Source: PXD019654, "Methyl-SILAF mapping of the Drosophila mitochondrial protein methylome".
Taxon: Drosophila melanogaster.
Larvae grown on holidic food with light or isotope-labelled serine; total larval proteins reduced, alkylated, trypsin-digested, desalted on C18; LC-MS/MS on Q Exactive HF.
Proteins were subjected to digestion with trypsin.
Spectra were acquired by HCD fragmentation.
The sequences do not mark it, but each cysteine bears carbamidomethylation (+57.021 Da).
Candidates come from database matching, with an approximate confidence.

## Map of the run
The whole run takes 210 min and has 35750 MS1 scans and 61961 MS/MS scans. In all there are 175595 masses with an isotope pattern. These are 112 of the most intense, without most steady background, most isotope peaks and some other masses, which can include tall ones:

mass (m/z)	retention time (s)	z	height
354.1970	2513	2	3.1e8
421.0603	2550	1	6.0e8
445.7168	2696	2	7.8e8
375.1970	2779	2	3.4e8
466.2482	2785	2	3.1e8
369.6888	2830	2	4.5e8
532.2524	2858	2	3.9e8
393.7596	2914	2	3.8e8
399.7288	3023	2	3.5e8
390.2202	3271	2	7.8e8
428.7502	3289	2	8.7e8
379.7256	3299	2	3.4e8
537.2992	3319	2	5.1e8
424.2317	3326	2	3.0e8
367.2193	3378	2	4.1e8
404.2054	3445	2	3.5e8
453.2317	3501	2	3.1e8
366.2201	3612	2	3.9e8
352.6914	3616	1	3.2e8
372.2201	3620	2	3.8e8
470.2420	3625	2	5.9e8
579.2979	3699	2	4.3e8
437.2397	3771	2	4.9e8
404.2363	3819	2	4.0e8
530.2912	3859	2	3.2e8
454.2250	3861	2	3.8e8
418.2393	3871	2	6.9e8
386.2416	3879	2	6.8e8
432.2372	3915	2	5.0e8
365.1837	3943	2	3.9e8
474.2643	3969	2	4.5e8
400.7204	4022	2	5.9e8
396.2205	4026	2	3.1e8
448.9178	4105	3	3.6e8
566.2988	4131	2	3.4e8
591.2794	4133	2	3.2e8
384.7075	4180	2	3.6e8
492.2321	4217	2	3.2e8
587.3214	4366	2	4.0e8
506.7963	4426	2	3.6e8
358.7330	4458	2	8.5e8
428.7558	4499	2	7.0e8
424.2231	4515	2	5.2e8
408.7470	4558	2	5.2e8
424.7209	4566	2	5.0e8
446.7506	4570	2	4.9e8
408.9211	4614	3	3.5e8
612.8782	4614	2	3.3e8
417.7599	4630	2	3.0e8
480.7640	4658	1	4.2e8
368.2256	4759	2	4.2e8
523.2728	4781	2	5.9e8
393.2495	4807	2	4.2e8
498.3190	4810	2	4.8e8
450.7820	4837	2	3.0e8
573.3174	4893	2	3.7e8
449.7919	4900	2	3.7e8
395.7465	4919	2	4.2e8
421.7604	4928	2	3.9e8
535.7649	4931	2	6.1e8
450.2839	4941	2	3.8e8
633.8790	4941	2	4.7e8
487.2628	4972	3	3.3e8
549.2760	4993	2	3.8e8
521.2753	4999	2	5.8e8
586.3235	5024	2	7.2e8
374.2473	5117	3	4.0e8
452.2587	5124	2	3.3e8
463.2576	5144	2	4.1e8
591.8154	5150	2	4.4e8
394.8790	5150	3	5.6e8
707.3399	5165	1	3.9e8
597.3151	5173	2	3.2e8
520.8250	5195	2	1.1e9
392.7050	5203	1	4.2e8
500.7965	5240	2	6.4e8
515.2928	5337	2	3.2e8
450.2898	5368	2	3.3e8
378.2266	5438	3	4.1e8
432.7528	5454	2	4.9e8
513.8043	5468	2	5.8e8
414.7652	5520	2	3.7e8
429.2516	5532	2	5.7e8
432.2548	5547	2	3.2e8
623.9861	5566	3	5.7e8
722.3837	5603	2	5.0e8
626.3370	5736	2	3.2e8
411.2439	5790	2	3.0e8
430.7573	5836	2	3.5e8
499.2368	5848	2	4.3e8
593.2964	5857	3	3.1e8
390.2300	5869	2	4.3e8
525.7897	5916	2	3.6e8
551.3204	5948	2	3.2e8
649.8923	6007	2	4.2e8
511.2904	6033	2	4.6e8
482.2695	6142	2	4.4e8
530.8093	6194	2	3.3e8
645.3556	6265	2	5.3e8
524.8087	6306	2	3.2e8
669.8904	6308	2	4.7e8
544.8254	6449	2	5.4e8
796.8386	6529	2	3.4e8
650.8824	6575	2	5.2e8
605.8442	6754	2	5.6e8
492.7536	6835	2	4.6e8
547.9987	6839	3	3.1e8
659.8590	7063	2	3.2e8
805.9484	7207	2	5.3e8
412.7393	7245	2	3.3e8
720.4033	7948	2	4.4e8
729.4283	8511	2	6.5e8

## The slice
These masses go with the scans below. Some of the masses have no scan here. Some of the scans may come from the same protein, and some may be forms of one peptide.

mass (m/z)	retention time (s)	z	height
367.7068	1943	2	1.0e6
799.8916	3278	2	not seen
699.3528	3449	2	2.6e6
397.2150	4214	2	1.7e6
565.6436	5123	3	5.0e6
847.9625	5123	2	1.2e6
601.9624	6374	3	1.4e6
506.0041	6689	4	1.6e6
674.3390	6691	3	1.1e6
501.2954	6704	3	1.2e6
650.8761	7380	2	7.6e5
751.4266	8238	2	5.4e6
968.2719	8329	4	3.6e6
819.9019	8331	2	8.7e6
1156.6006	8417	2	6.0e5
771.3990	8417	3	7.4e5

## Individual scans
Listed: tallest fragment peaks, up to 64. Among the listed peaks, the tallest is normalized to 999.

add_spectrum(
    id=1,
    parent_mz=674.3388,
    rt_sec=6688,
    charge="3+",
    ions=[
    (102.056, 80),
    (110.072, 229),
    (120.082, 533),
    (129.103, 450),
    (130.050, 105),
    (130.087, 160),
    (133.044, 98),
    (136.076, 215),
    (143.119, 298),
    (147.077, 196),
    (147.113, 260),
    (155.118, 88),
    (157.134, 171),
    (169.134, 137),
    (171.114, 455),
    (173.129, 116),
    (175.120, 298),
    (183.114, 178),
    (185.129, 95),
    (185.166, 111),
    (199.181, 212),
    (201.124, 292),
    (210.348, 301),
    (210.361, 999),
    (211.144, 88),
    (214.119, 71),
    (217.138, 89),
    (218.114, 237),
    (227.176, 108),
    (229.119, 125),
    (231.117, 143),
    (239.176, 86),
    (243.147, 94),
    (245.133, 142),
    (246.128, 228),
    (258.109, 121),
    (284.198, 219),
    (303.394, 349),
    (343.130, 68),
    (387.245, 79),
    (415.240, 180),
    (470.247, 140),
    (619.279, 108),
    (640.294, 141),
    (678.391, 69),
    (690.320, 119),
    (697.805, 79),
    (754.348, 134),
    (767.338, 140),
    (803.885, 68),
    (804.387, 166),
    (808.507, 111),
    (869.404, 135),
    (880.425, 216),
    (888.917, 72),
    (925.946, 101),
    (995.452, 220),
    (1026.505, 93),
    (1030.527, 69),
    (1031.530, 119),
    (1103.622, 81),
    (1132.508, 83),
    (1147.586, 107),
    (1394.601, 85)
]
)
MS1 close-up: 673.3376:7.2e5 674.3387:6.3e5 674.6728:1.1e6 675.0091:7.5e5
Labelled peaks: 175.120 (y1) | 470.247 (y4) | 767.338 (y6) | 880.425 (y7) | 995.452 (y8) | 1132.508 (y9) | 640.294 (y10++) | 1394.601 (y11) | 697.805 (y11++) | 754.348 (y12++) | 803.885 (y13++) | 869.404 (y14++) | 925.946 (y15++) | 171.114 (b2) | 284.198 (b3) | 415.240 (b4) | 143.119 (a2) | 387.245 (a4) | 110.072 (immonium H) | 120.082 (immonium F) | 133.044 (immonium C(cam))
First choice: VALMVIDFHDICHGTHR
Posterior probability: 99%
Protein: GH07286p (Dmel\CG13850, Q9VD14)

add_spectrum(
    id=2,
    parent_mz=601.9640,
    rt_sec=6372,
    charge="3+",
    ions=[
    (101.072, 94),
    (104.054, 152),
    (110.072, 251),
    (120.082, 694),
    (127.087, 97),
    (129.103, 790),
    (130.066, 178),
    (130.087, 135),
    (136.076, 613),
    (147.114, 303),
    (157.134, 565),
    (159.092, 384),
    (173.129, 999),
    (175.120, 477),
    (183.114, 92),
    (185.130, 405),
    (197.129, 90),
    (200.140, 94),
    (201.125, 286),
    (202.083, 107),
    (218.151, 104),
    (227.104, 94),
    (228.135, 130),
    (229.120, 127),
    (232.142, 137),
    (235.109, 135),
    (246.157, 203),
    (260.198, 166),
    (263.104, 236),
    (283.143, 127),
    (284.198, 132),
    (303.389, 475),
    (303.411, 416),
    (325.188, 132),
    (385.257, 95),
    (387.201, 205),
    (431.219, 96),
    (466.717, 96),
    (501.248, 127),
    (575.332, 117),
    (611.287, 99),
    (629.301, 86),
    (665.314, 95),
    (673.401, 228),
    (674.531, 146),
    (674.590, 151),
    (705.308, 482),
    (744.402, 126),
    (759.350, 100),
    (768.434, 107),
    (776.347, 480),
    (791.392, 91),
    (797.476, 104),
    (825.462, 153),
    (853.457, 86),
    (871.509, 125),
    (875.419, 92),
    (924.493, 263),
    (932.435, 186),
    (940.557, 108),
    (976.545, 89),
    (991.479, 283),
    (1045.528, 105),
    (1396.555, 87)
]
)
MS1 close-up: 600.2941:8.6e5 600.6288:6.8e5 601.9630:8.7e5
Labelled peaks: 147.114 (y1) | 218.151 (y2) | 705.308 (y7) | 776.347 (y8) | 875.419 (y9) | 932.435 (y10) | 466.717 (y10++) | 1045.528 (y11) | 759.350 (b7) | 129.103 (y1-H2O) | 130.087 (y1-NH3) | 200.140 (y2-H2O) | 201.125 (y2-NH3)
First choice: TDDLNTVLGVAGDDEAAK
Posterior probability: 90%
Protein: GH07286p (Dmel\CG13850, Q9VD14)

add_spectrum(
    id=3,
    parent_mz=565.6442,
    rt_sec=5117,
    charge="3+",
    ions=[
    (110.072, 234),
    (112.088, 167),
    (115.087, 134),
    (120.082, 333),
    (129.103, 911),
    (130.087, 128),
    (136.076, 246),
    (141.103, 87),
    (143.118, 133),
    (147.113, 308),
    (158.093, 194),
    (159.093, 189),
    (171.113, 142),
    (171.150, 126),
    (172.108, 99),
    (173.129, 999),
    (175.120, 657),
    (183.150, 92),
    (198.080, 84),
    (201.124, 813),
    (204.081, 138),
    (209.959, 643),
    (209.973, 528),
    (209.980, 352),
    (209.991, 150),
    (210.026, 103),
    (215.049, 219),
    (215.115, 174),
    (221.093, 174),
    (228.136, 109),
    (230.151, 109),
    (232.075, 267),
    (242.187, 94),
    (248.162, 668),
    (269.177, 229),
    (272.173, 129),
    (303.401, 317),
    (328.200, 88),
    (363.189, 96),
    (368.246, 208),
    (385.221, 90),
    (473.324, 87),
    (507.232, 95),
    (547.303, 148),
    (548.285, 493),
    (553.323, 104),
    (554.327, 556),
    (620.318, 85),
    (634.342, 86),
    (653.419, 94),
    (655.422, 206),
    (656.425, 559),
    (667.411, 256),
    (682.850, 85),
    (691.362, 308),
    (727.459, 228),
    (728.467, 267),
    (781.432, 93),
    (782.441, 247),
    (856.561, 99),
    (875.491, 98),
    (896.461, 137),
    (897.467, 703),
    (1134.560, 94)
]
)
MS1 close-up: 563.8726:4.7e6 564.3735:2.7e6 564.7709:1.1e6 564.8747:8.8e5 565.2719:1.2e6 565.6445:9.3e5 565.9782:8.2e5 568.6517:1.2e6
Labelled peaks: 147.113 (y1) | 248.162 (y2) | 363.189 (y3) | 634.342 (y6) | 875.491 (y8) | 691.362 (y13++) | 201.124 (b2) | 129.103 (y1-H2O) | 130.087 (y1-NH3) | 230.151 (y2-H2O) | 682.850 (y13-NH3++) | 173.129 (a2) | 507.232 (internal PASNH) | 620.318 (internal PASNHL) | 110.072 (immonium H)
First choice: SLLPASNHLQTAVDTK
Posterior probability: 90%
Protein: GH07286p (Dmel\CG13850, Q9VD14)

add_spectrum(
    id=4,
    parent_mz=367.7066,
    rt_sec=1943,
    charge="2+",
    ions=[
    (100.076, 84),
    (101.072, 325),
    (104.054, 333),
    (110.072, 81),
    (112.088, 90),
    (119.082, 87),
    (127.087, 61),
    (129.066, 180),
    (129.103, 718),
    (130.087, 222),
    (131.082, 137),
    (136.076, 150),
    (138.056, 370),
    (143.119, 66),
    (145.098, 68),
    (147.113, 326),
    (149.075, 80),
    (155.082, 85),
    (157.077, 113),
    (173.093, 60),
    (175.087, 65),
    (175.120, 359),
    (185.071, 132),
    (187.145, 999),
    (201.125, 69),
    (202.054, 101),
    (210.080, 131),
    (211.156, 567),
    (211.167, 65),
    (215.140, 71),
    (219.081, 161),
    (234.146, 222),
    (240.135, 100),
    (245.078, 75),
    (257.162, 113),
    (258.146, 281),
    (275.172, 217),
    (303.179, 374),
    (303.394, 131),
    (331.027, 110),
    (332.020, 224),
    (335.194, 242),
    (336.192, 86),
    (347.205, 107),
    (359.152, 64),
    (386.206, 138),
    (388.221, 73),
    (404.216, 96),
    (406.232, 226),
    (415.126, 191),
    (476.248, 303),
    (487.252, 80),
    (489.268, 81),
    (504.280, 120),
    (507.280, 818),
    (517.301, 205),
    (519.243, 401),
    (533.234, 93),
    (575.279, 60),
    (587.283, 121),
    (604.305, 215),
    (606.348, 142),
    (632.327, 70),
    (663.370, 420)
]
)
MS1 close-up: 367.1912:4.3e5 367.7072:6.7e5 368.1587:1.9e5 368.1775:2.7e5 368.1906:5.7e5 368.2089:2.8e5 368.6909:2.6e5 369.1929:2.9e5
Labelled peaks: 147.113 (y1) | 234.146 (y2) | 335.194 (y3) | 406.232 (y4) | 507.280 (y5) | 606.348 (y6) | 663.370 (y7) | 129.066 (b2) | 129.103 (y1-H2O) | 130.087 (y1-NH3) | 388.221 (y4-H2O) | 489.268 (y5-H2O) | 101.072 (a2) | 240.135 (internal GVT-H2O) | 258.146 (internal GVT)
First choice: AGVTATSK
Posterior probability: 99%
Protein: GH07286p (Dmel\CG13850, Q9VD14)

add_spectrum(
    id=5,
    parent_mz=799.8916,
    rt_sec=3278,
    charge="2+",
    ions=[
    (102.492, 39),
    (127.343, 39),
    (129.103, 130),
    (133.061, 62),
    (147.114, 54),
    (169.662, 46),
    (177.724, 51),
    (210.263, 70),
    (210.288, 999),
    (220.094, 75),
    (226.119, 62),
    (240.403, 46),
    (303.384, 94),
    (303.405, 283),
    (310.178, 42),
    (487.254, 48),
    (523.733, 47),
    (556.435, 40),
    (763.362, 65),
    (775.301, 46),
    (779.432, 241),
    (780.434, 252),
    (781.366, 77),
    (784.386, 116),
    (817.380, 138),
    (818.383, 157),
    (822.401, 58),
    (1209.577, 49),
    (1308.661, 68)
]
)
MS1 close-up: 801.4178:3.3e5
Labelled peaks: 133.061 (y1) | 220.094 (y2) | 487.254 (b4) | 784.386 (b7) | 1209.577 (b11)
First choice: KQTEPAEPQEAVASN
Posterior probability: 90%
Protein: Large ribosomal subunit protein uL1m (mRpL1, Q9VHT5)

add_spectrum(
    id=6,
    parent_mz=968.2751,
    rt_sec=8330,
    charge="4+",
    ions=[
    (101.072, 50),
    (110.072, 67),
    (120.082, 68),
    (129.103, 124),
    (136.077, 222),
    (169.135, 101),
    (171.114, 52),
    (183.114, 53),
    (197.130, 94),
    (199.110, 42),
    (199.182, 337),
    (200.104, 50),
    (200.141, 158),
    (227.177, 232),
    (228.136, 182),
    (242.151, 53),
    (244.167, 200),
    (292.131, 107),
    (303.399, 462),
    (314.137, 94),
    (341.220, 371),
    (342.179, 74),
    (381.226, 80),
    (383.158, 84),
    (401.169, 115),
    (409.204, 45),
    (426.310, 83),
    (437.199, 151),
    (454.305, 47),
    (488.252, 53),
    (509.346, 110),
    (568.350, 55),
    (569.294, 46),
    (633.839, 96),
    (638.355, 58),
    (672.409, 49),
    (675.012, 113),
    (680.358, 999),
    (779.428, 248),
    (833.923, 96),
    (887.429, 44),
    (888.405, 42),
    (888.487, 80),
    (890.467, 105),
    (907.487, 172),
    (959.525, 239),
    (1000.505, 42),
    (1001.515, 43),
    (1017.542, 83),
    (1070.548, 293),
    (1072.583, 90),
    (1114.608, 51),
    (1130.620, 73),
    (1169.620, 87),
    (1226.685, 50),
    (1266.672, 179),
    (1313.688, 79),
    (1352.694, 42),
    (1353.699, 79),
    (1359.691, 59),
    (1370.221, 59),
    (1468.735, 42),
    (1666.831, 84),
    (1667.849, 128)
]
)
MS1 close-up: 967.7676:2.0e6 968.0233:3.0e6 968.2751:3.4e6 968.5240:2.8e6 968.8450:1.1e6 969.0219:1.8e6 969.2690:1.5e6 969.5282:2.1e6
Labelled peaks: 244.167 (y2) | 381.226 (y3) | 680.358 (y6) | 779.428 (y7) | 907.487 (y8) | 1070.548 (y9) | 1169.620 (y10) | 1266.672 (y11) | 633.839 (y11++) | 1353.699 (y12) | 1468.735 (y13) | 1666.831 (y15) | 833.923 (y15++) | 890.467 (y16++) | 227.177 (b2) | 341.220 (b3) | 454.305 (b4) | 568.350 (b5) | 1017.542 (b9) | 1130.620 (b10) | 129.103 (y1-H2O) | 638.355 (b6-NH3) | 1226.685 (b11-NH3) | 199.182 (a2) | 426.310 (a4) | 169.135 (internal PV-CO) | 171.114 (internal PT-CO) | 197.130 (internal PV) | 199.110 (internal PT) | 200.104 (internal AQ) | 200.141 (internal LN-CO) | 228.136 (internal LN) | 242.151 (internal QL) | 292.131 (internal YQ) | 314.137 (internal PTD) | 342.179 (internal NLN) | 401.169 (internal PTDS) | 437.199 (internal PMAH) | 488.252 (internal PVYQ) | 101.072 (immonium Q) | 110.072 (immonium H) | 136.077 (immonium Y)
First choice: LLNLNSYAQLIATDYKGPLLPTDSPVYQVPMAHPK picked at isotope +2
Posterior probability: 99%
Protein: GH07286p (Dmel\CG13850, Q9VD14)

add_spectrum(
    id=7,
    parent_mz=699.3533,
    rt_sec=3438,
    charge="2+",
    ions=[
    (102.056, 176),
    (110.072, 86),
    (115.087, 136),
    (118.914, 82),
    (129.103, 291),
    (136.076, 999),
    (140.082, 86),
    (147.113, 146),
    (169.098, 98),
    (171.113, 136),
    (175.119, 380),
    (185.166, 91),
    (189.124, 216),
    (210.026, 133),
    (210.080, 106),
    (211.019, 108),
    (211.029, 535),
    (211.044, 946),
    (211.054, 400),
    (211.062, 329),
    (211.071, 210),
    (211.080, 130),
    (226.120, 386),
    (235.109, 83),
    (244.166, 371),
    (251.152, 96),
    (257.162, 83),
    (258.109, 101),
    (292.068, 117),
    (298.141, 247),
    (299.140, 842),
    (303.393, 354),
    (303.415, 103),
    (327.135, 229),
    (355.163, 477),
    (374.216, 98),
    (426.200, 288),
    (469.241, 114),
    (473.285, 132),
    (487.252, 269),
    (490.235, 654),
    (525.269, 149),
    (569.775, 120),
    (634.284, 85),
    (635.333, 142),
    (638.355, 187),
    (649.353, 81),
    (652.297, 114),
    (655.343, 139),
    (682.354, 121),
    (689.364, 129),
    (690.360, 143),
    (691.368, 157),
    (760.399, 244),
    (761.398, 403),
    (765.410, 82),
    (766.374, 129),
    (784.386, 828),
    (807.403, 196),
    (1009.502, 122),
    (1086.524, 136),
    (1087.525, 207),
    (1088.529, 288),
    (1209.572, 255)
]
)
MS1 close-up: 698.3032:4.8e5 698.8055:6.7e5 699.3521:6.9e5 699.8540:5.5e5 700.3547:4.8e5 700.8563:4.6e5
Against scan 5, the neutral mass is about 201.08 Da lighter. Recurring here: that scan's b4, b7 and b11.
Labelled peaks: 189.124 (y2) | 257.162 (b2) | 487.252 (b4) | 655.343 (b6) | 784.386 (b7) | 1009.502 (b9) | 569.775 (b10++) | 1209.572 (b11) | 171.113 (y2-H2O) | 469.241 (b4-H2O) | 766.374 (b7-H2O) | 102.056 (immonium E)
First choice: KQTEPAEPQEAVA
Posterior probability: 90%
Protein: Large ribosomal subunit protein uL1m (mRpL1, Q9VHT5)

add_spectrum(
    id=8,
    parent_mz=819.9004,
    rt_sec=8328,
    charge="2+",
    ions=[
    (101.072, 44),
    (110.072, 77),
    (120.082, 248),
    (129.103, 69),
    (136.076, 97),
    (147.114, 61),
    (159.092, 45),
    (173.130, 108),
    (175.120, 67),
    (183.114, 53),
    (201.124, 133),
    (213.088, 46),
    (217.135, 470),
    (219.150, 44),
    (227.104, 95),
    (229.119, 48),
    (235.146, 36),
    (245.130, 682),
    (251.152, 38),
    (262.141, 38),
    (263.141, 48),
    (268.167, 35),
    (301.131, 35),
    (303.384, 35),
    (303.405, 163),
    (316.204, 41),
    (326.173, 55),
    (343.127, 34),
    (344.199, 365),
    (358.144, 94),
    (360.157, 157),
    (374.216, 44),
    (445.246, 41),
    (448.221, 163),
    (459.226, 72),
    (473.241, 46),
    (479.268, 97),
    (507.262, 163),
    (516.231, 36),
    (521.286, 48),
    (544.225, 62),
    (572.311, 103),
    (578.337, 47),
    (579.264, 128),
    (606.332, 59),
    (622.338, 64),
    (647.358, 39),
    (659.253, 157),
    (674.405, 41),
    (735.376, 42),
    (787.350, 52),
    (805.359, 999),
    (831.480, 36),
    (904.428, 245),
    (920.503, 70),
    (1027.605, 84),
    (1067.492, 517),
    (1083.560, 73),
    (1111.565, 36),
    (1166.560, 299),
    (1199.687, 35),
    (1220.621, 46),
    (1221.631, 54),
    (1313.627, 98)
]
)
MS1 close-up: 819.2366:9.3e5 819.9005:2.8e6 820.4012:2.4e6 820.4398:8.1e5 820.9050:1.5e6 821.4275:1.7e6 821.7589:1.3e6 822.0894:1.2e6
Labelled peaks: 147.114 (y1) | 262.141 (y2) | 448.221 (y3) | 579.264 (y4) | 805.359 (y6) | 904.428 (y7) | 1067.492 (y8) | 1166.560 (y9) | 1313.627 (y10) | 229.119 (b2) | 326.173 (b3) | 473.241 (b4) | 572.311 (b5) | 735.376 (b6) | 129.103 (y1-H2O) | 787.350 (y6-H2O) | 201.124 (a2) | 445.246 (a4) | 213.088 (internal DP) | 217.135 (internal PF-CO) | 227.104 (internal PE) | 235.146 (internal VY-CO) | 245.130 (internal PF) | 263.141 (internal VY) | 344.199 (internal PFV) | 358.144 (internal PEM) | 360.157 (internal DPF) | 459.226 (internal DPFV) | 507.262 (internal PFVY) | 544.225 (internal PEMW) | 606.332 (internal PFVYV) | 659.253 (internal PEMWD) | 120.082 (immonium F) | 136.076 (immonium Y) | 159.092 (immonium W)
First choice: IDPFVYVPEMWDK
Posterior probability: 99%
Protein: Large ribosomal subunit protein uL1m (mRpL1, Q9VHT5)

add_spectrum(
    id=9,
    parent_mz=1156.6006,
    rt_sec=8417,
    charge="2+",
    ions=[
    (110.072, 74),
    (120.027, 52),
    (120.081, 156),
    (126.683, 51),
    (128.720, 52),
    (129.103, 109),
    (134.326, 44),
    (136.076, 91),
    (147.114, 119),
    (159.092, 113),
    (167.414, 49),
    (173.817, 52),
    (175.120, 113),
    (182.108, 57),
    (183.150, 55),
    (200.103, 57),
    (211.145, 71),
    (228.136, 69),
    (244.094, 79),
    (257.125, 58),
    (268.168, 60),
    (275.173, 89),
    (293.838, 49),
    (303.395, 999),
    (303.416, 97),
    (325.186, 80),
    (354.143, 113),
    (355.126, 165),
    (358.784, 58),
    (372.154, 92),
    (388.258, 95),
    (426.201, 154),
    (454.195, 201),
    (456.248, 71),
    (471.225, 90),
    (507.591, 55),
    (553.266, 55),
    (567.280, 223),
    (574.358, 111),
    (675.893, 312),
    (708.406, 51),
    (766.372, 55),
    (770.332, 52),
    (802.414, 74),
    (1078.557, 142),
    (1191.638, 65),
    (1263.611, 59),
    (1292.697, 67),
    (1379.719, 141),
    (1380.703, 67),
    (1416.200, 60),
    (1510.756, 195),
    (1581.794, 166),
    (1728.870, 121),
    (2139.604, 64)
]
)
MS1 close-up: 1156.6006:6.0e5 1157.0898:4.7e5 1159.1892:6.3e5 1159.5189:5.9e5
Labelled peaks: 147.114 (y1) | 275.173 (y3) | 388.258 (y4) | 574.358 (y6) | 1078.557 (y10) | 1191.638 (y11) | 1292.697 (y12) | 1379.719 (y13) | 1510.756 (y14) | 1581.794 (y15) | 1728.870 (y16) | 200.103 (b2) | 257.125 (b3) | 372.154 (b4) | 471.225 (b5) | 802.414 (b8) | 129.103 (y1-H2O) | 354.143 (b4-H2O) | 355.126 (b4-NH3) | 454.195 (b5-NH3) | 567.280 (b6-NH3) | 228.136 (internal LN) | 244.094 (internal QD) | 120.081 (immonium F)
First choice: QAGDVLFAMSTLNFQDSVLGAK
Posterior probability: 90%
Protein: GH07286p (Dmel\CG13850, Q9VD14)

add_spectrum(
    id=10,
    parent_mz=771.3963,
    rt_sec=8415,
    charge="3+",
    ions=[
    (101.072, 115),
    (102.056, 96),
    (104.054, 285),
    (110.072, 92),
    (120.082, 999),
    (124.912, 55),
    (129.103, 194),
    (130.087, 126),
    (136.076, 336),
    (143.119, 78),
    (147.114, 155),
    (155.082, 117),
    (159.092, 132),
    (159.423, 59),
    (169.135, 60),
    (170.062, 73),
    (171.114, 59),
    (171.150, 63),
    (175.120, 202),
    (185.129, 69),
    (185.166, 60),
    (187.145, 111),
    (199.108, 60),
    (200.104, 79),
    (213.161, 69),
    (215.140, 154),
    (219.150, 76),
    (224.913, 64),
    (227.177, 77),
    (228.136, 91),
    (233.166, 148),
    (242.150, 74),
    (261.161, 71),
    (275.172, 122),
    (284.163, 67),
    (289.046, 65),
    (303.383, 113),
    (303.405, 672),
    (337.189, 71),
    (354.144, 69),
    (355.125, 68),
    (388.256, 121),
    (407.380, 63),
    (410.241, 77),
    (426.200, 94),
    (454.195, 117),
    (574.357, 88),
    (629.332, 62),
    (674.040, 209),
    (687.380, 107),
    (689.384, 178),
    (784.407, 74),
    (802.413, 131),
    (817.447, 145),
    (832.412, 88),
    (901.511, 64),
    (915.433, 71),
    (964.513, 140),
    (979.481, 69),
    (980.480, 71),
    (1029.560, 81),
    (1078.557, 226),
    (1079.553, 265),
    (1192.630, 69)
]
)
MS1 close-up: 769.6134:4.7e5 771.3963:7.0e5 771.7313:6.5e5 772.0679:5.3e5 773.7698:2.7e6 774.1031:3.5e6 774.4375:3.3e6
The same neutral mass as scan 9, at another charge and at about the same time. Recurring here: that scan's b2, b8, y1, y3, y4, y6 and y10.
Labelled peaks: 147.114 (y1) | 275.172 (y3) | 388.256 (y4) | 574.357 (y6) | 689.384 (y7) | 817.447 (y8) | 964.513 (y9) | 1078.557 (y10) | 200.104 (b2) | 802.413 (b8) | 129.103 (y1-H2O) | 130.087 (y1-NH3) | 354.144 (b4-H2O) | 355.125 (b4-NH3) | 454.195 (b5-NH3) | 784.407 (b8-H2O) | 101.072 (a1) | 242.150 (internal LGA) | 104.054 (immonium M) | 120.082 (immonium F) | 1079.553 (y10 13C)
First choice: QAGDVLFAMSTLNFQDSVLGAK
Posterior probability: 90%
Protein: GH07286p (Dmel\CG13850, Q9VD14)

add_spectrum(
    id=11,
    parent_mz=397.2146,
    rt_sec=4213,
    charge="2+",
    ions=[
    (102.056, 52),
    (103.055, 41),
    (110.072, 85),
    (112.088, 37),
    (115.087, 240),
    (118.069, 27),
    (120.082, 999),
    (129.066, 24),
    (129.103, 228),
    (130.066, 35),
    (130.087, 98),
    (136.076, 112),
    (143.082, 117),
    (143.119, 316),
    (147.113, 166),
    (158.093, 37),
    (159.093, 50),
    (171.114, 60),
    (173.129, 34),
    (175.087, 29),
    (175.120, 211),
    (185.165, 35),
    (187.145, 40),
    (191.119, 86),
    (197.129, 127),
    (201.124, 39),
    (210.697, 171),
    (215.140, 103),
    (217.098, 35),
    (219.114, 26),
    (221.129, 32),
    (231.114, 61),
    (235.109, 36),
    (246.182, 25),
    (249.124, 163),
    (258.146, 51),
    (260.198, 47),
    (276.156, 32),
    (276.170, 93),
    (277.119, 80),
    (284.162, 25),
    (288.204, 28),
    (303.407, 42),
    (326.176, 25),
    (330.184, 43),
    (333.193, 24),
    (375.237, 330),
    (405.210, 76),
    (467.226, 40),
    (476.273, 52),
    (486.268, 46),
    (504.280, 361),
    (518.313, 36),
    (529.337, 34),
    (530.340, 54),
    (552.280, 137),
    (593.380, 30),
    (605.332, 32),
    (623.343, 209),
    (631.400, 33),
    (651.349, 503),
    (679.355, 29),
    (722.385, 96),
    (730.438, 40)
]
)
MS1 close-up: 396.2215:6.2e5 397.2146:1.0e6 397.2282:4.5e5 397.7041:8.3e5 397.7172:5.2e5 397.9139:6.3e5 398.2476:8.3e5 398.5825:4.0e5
Labelled peaks: 175.120 (y1) | 288.204 (y2) | 375.237 (y3) | 504.280 (y4) | 651.349 (y5) | 326.176 (y5++) | 722.385 (y6) | 143.082 (b2) | 158.093 (y1-NH3) | 486.268 (y4-H2O) | 115.087 (a2) | 173.129 (internal SL-CO) | 191.119 (internal AF-CO) | 201.124 (internal SL) | 219.114 (internal AF) | 249.124 (internal FE-CO) | 277.119 (internal FE) | 102.056 (immonium E) | 112.088 (immonium R-NH3) | 120.082 (immonium F)
First choice: AAFESLR
Posterior probability: 99%
Protein: GH07286p (Dmel\CG13850, Q9VD14)

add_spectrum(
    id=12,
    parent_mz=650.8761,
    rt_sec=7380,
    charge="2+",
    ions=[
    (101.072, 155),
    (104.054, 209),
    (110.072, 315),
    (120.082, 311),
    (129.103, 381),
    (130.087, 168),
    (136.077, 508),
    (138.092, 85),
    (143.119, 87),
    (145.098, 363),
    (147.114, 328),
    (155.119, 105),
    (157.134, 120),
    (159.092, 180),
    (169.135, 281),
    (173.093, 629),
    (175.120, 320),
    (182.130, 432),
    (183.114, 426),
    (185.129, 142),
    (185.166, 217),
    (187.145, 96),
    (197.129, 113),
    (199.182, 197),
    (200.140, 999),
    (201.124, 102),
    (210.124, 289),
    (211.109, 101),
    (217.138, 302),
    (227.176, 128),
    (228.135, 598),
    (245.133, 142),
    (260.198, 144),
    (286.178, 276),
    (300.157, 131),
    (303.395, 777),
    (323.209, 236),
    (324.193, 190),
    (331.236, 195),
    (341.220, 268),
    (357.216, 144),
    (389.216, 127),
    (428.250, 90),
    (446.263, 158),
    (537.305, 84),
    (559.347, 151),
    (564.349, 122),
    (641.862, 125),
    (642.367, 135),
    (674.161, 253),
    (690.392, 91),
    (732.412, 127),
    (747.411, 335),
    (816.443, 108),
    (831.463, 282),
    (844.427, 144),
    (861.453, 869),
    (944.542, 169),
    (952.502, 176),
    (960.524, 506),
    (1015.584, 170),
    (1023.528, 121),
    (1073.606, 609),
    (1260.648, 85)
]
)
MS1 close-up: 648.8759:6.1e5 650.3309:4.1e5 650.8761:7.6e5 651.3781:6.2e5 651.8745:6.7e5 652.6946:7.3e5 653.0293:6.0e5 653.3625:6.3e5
Labelled peaks: 147.114 (y1) | 260.198 (y2) | 331.236 (y3) | 446.263 (y4) | 559.347 (y5) | 690.392 (y6) | 747.411 (y7) | 861.453 (y8) | 960.524 (y9) | 1073.606 (y10) | 537.305 (y10++) | 228.135 (b2) | 341.220 (b3) | 129.103 (y1-H2O) | 130.087 (y1-NH3) | 428.250 (y4-H2O) | 844.427 (y8-NH3) | 210.124 (b2-H2O) | 211.109 (b2-NH3) | 323.209 (b3-H2O) | 324.193 (b3-NH3) | 952.502 (b9-H2O) | 1023.528 (b10-H2O) | 101.072 (a1) | 200.140 (a2) | 641.862 (precursor-H2O++) | 157.134 (internal AL-CO) | 185.129 (internal AL) | 217.138 (internal ML-CO) | 245.133 (internal ML) | 300.157 (internal LDA) | 104.054 (immonium M) | 642.367 (precursor-H2O++ 13C)
First choice: QVLVNGMLDALK
Posterior probability: 90%
Protein: GH07286p (Dmel\CG13850, Q9VD14)

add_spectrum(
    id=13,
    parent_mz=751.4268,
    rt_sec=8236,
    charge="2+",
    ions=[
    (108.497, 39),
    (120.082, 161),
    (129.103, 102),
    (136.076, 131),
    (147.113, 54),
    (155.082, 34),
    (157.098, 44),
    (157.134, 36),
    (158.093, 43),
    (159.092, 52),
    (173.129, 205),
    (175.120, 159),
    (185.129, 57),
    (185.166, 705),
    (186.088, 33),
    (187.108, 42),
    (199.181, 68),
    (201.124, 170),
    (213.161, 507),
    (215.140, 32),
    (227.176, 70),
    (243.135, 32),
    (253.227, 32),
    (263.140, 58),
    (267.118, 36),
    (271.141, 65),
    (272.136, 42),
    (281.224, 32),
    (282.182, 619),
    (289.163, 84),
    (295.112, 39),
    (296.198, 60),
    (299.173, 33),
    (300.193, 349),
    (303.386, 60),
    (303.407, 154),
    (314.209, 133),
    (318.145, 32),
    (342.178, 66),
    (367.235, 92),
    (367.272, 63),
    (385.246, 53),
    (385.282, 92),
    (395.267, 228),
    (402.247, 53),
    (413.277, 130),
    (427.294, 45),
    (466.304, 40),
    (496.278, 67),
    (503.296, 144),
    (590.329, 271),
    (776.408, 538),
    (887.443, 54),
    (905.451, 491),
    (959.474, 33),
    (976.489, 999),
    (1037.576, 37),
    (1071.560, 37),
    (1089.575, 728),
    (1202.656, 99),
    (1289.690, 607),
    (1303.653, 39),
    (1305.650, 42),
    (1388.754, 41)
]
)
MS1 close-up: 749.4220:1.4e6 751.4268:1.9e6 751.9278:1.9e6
Labelled peaks: 175.120 (y1) | 289.163 (y2) | 402.247 (y3) | 503.296 (y4) | 590.329 (y5) | 776.408 (y6) | 905.451 (y7) | 976.489 (y8) | 1089.575 (y9) | 1202.656 (y10) | 1289.690 (y11) | 1388.754 (y12) | 213.161 (b2) | 300.193 (b3) | 413.277 (b4) | 158.093 (y1-NH3) | 272.136 (y2-NH3) | 887.443 (y7-H2O) | 1071.560 (y9-H2O) | 282.182 (b3-H2O) | 395.267 (b4-H2O) | 185.166 (a2) | 385.282 (a4) | 157.134 (internal LA-CO) | 173.129 (internal SI-CO) | 185.129 (internal LA) | 187.108 (internal VS) | 199.181 (internal IL-CO) | 201.124 (internal SI) | 215.140 (internal TL) | 227.176 (internal IL) | 296.198 (internal SIL-H2O) | 314.209 (internal SIL) | 385.246 (internal SILA) | 159.092 (immonium W)
First choice: IVSILAEWSTLNR
Posterior probability: 99%
Protein: GH07286p (Dmel\CG13850, Q9VD14)

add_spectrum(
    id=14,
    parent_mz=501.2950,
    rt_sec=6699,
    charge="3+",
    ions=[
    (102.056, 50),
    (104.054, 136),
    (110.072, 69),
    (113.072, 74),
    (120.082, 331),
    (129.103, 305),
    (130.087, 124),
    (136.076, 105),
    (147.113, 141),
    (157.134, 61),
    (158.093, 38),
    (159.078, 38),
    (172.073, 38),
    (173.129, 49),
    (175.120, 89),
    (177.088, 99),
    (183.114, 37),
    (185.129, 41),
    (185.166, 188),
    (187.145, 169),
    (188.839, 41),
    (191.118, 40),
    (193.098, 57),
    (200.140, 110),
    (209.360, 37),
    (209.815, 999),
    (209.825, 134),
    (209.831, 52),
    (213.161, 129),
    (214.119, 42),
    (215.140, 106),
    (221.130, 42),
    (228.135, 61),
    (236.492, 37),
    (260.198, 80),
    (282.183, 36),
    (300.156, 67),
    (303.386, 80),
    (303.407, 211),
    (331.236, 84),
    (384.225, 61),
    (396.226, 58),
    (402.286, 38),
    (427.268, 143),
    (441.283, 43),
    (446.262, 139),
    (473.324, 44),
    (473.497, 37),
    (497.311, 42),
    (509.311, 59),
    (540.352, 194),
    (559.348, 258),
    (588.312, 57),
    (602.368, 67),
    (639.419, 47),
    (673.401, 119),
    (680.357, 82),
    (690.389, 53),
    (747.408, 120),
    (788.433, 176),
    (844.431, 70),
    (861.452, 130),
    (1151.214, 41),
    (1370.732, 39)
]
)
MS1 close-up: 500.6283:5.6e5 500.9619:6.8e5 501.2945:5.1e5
Labelled peaks: 147.113 (y1) | 260.198 (y2) | 331.236 (y3) | 446.262 (y4) | 559.348 (y5) | 690.389 (y6) | 747.408 (y7) | 861.452 (y8) | 200.140 (b2) | 427.268 (b4) | 540.352 (b5) | 639.419 (b6) | 129.103 (y1-H2O) | 130.087 (y1-NH3) | 844.431 (y8-NH3) | 183.114 (b2-NH3) | 300.156 (internal LDA) | 384.225 (internal LVNG) | 104.054 (immonium M)
First choice: AKQVLVNGMLDALK picked at isotope +2
Posterior probability: 99%
Protein: GH07286p (Dmel\CG13850, Q9VD14)

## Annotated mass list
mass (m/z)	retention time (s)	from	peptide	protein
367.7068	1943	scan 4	AGVTATSK	GH07286p (Q9VD14)
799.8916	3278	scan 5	KQTEPAEPQEAVASN	mRpL1
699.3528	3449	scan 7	KQTEPAEPQEAVA	mRpL1
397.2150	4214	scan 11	AAFESLR	GH07286p (Q9VD14)
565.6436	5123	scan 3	SLLPASNHLQTAVDTK	GH07286p (Q9VD14)
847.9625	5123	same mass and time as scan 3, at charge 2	SLLPASNHLQTAVDTK	GH07286p (Q9VD14)
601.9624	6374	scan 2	TDDLNTVLGVAGDDEAAK	GH07286p (Q9VD14)
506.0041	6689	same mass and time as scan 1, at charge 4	VALMVIDFHDICHGTHR	GH07286p (Q9VD14)
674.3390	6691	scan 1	VALMVIDFHDICHGTHR	GH07286p (Q9VD14)
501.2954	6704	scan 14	AKQVLVNGMLDALK picked at isotope +2	GH07286p (Q9VD14)
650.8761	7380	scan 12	QVLVNGMLDALK	GH07286p (Q9VD14)
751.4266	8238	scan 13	IVSILAEWSTLNR	GH07286p (Q9VD14)
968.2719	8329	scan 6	LLNLNSYAQLIATDYKGPLLPTDSPVYQVPMAHPK picked at isotope +2	GH07286p (Q9VD14)
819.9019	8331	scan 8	IDPFVYVPEMWDK	mRpL1
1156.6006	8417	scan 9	QAGDVLFAMSTLNFQDSVLGAK	GH07286p (Q9VD14)
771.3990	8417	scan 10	QAGDVLFAMSTLNFQDSVLGAK	GH07286p (Q9VD14)

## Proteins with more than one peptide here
- Scans 1, 2, 3, 4, 6, 9, 10, 11, 12, 13 and 14: 10 peptides of GH07286p (Dmel\CG13850, Q9VD14). These scans cover residues 65-71, 118-130, 178-195, 241-262, 392-399, 402-466 and 496-512 of its 564 residues.
- Scans 5, 7 and 8: 3 peptides of Large ribosomal subunit protein uL1m (mRpL1, Q9VHT5). These scans cover residues 316-328 and 340-354 of its 354 residues.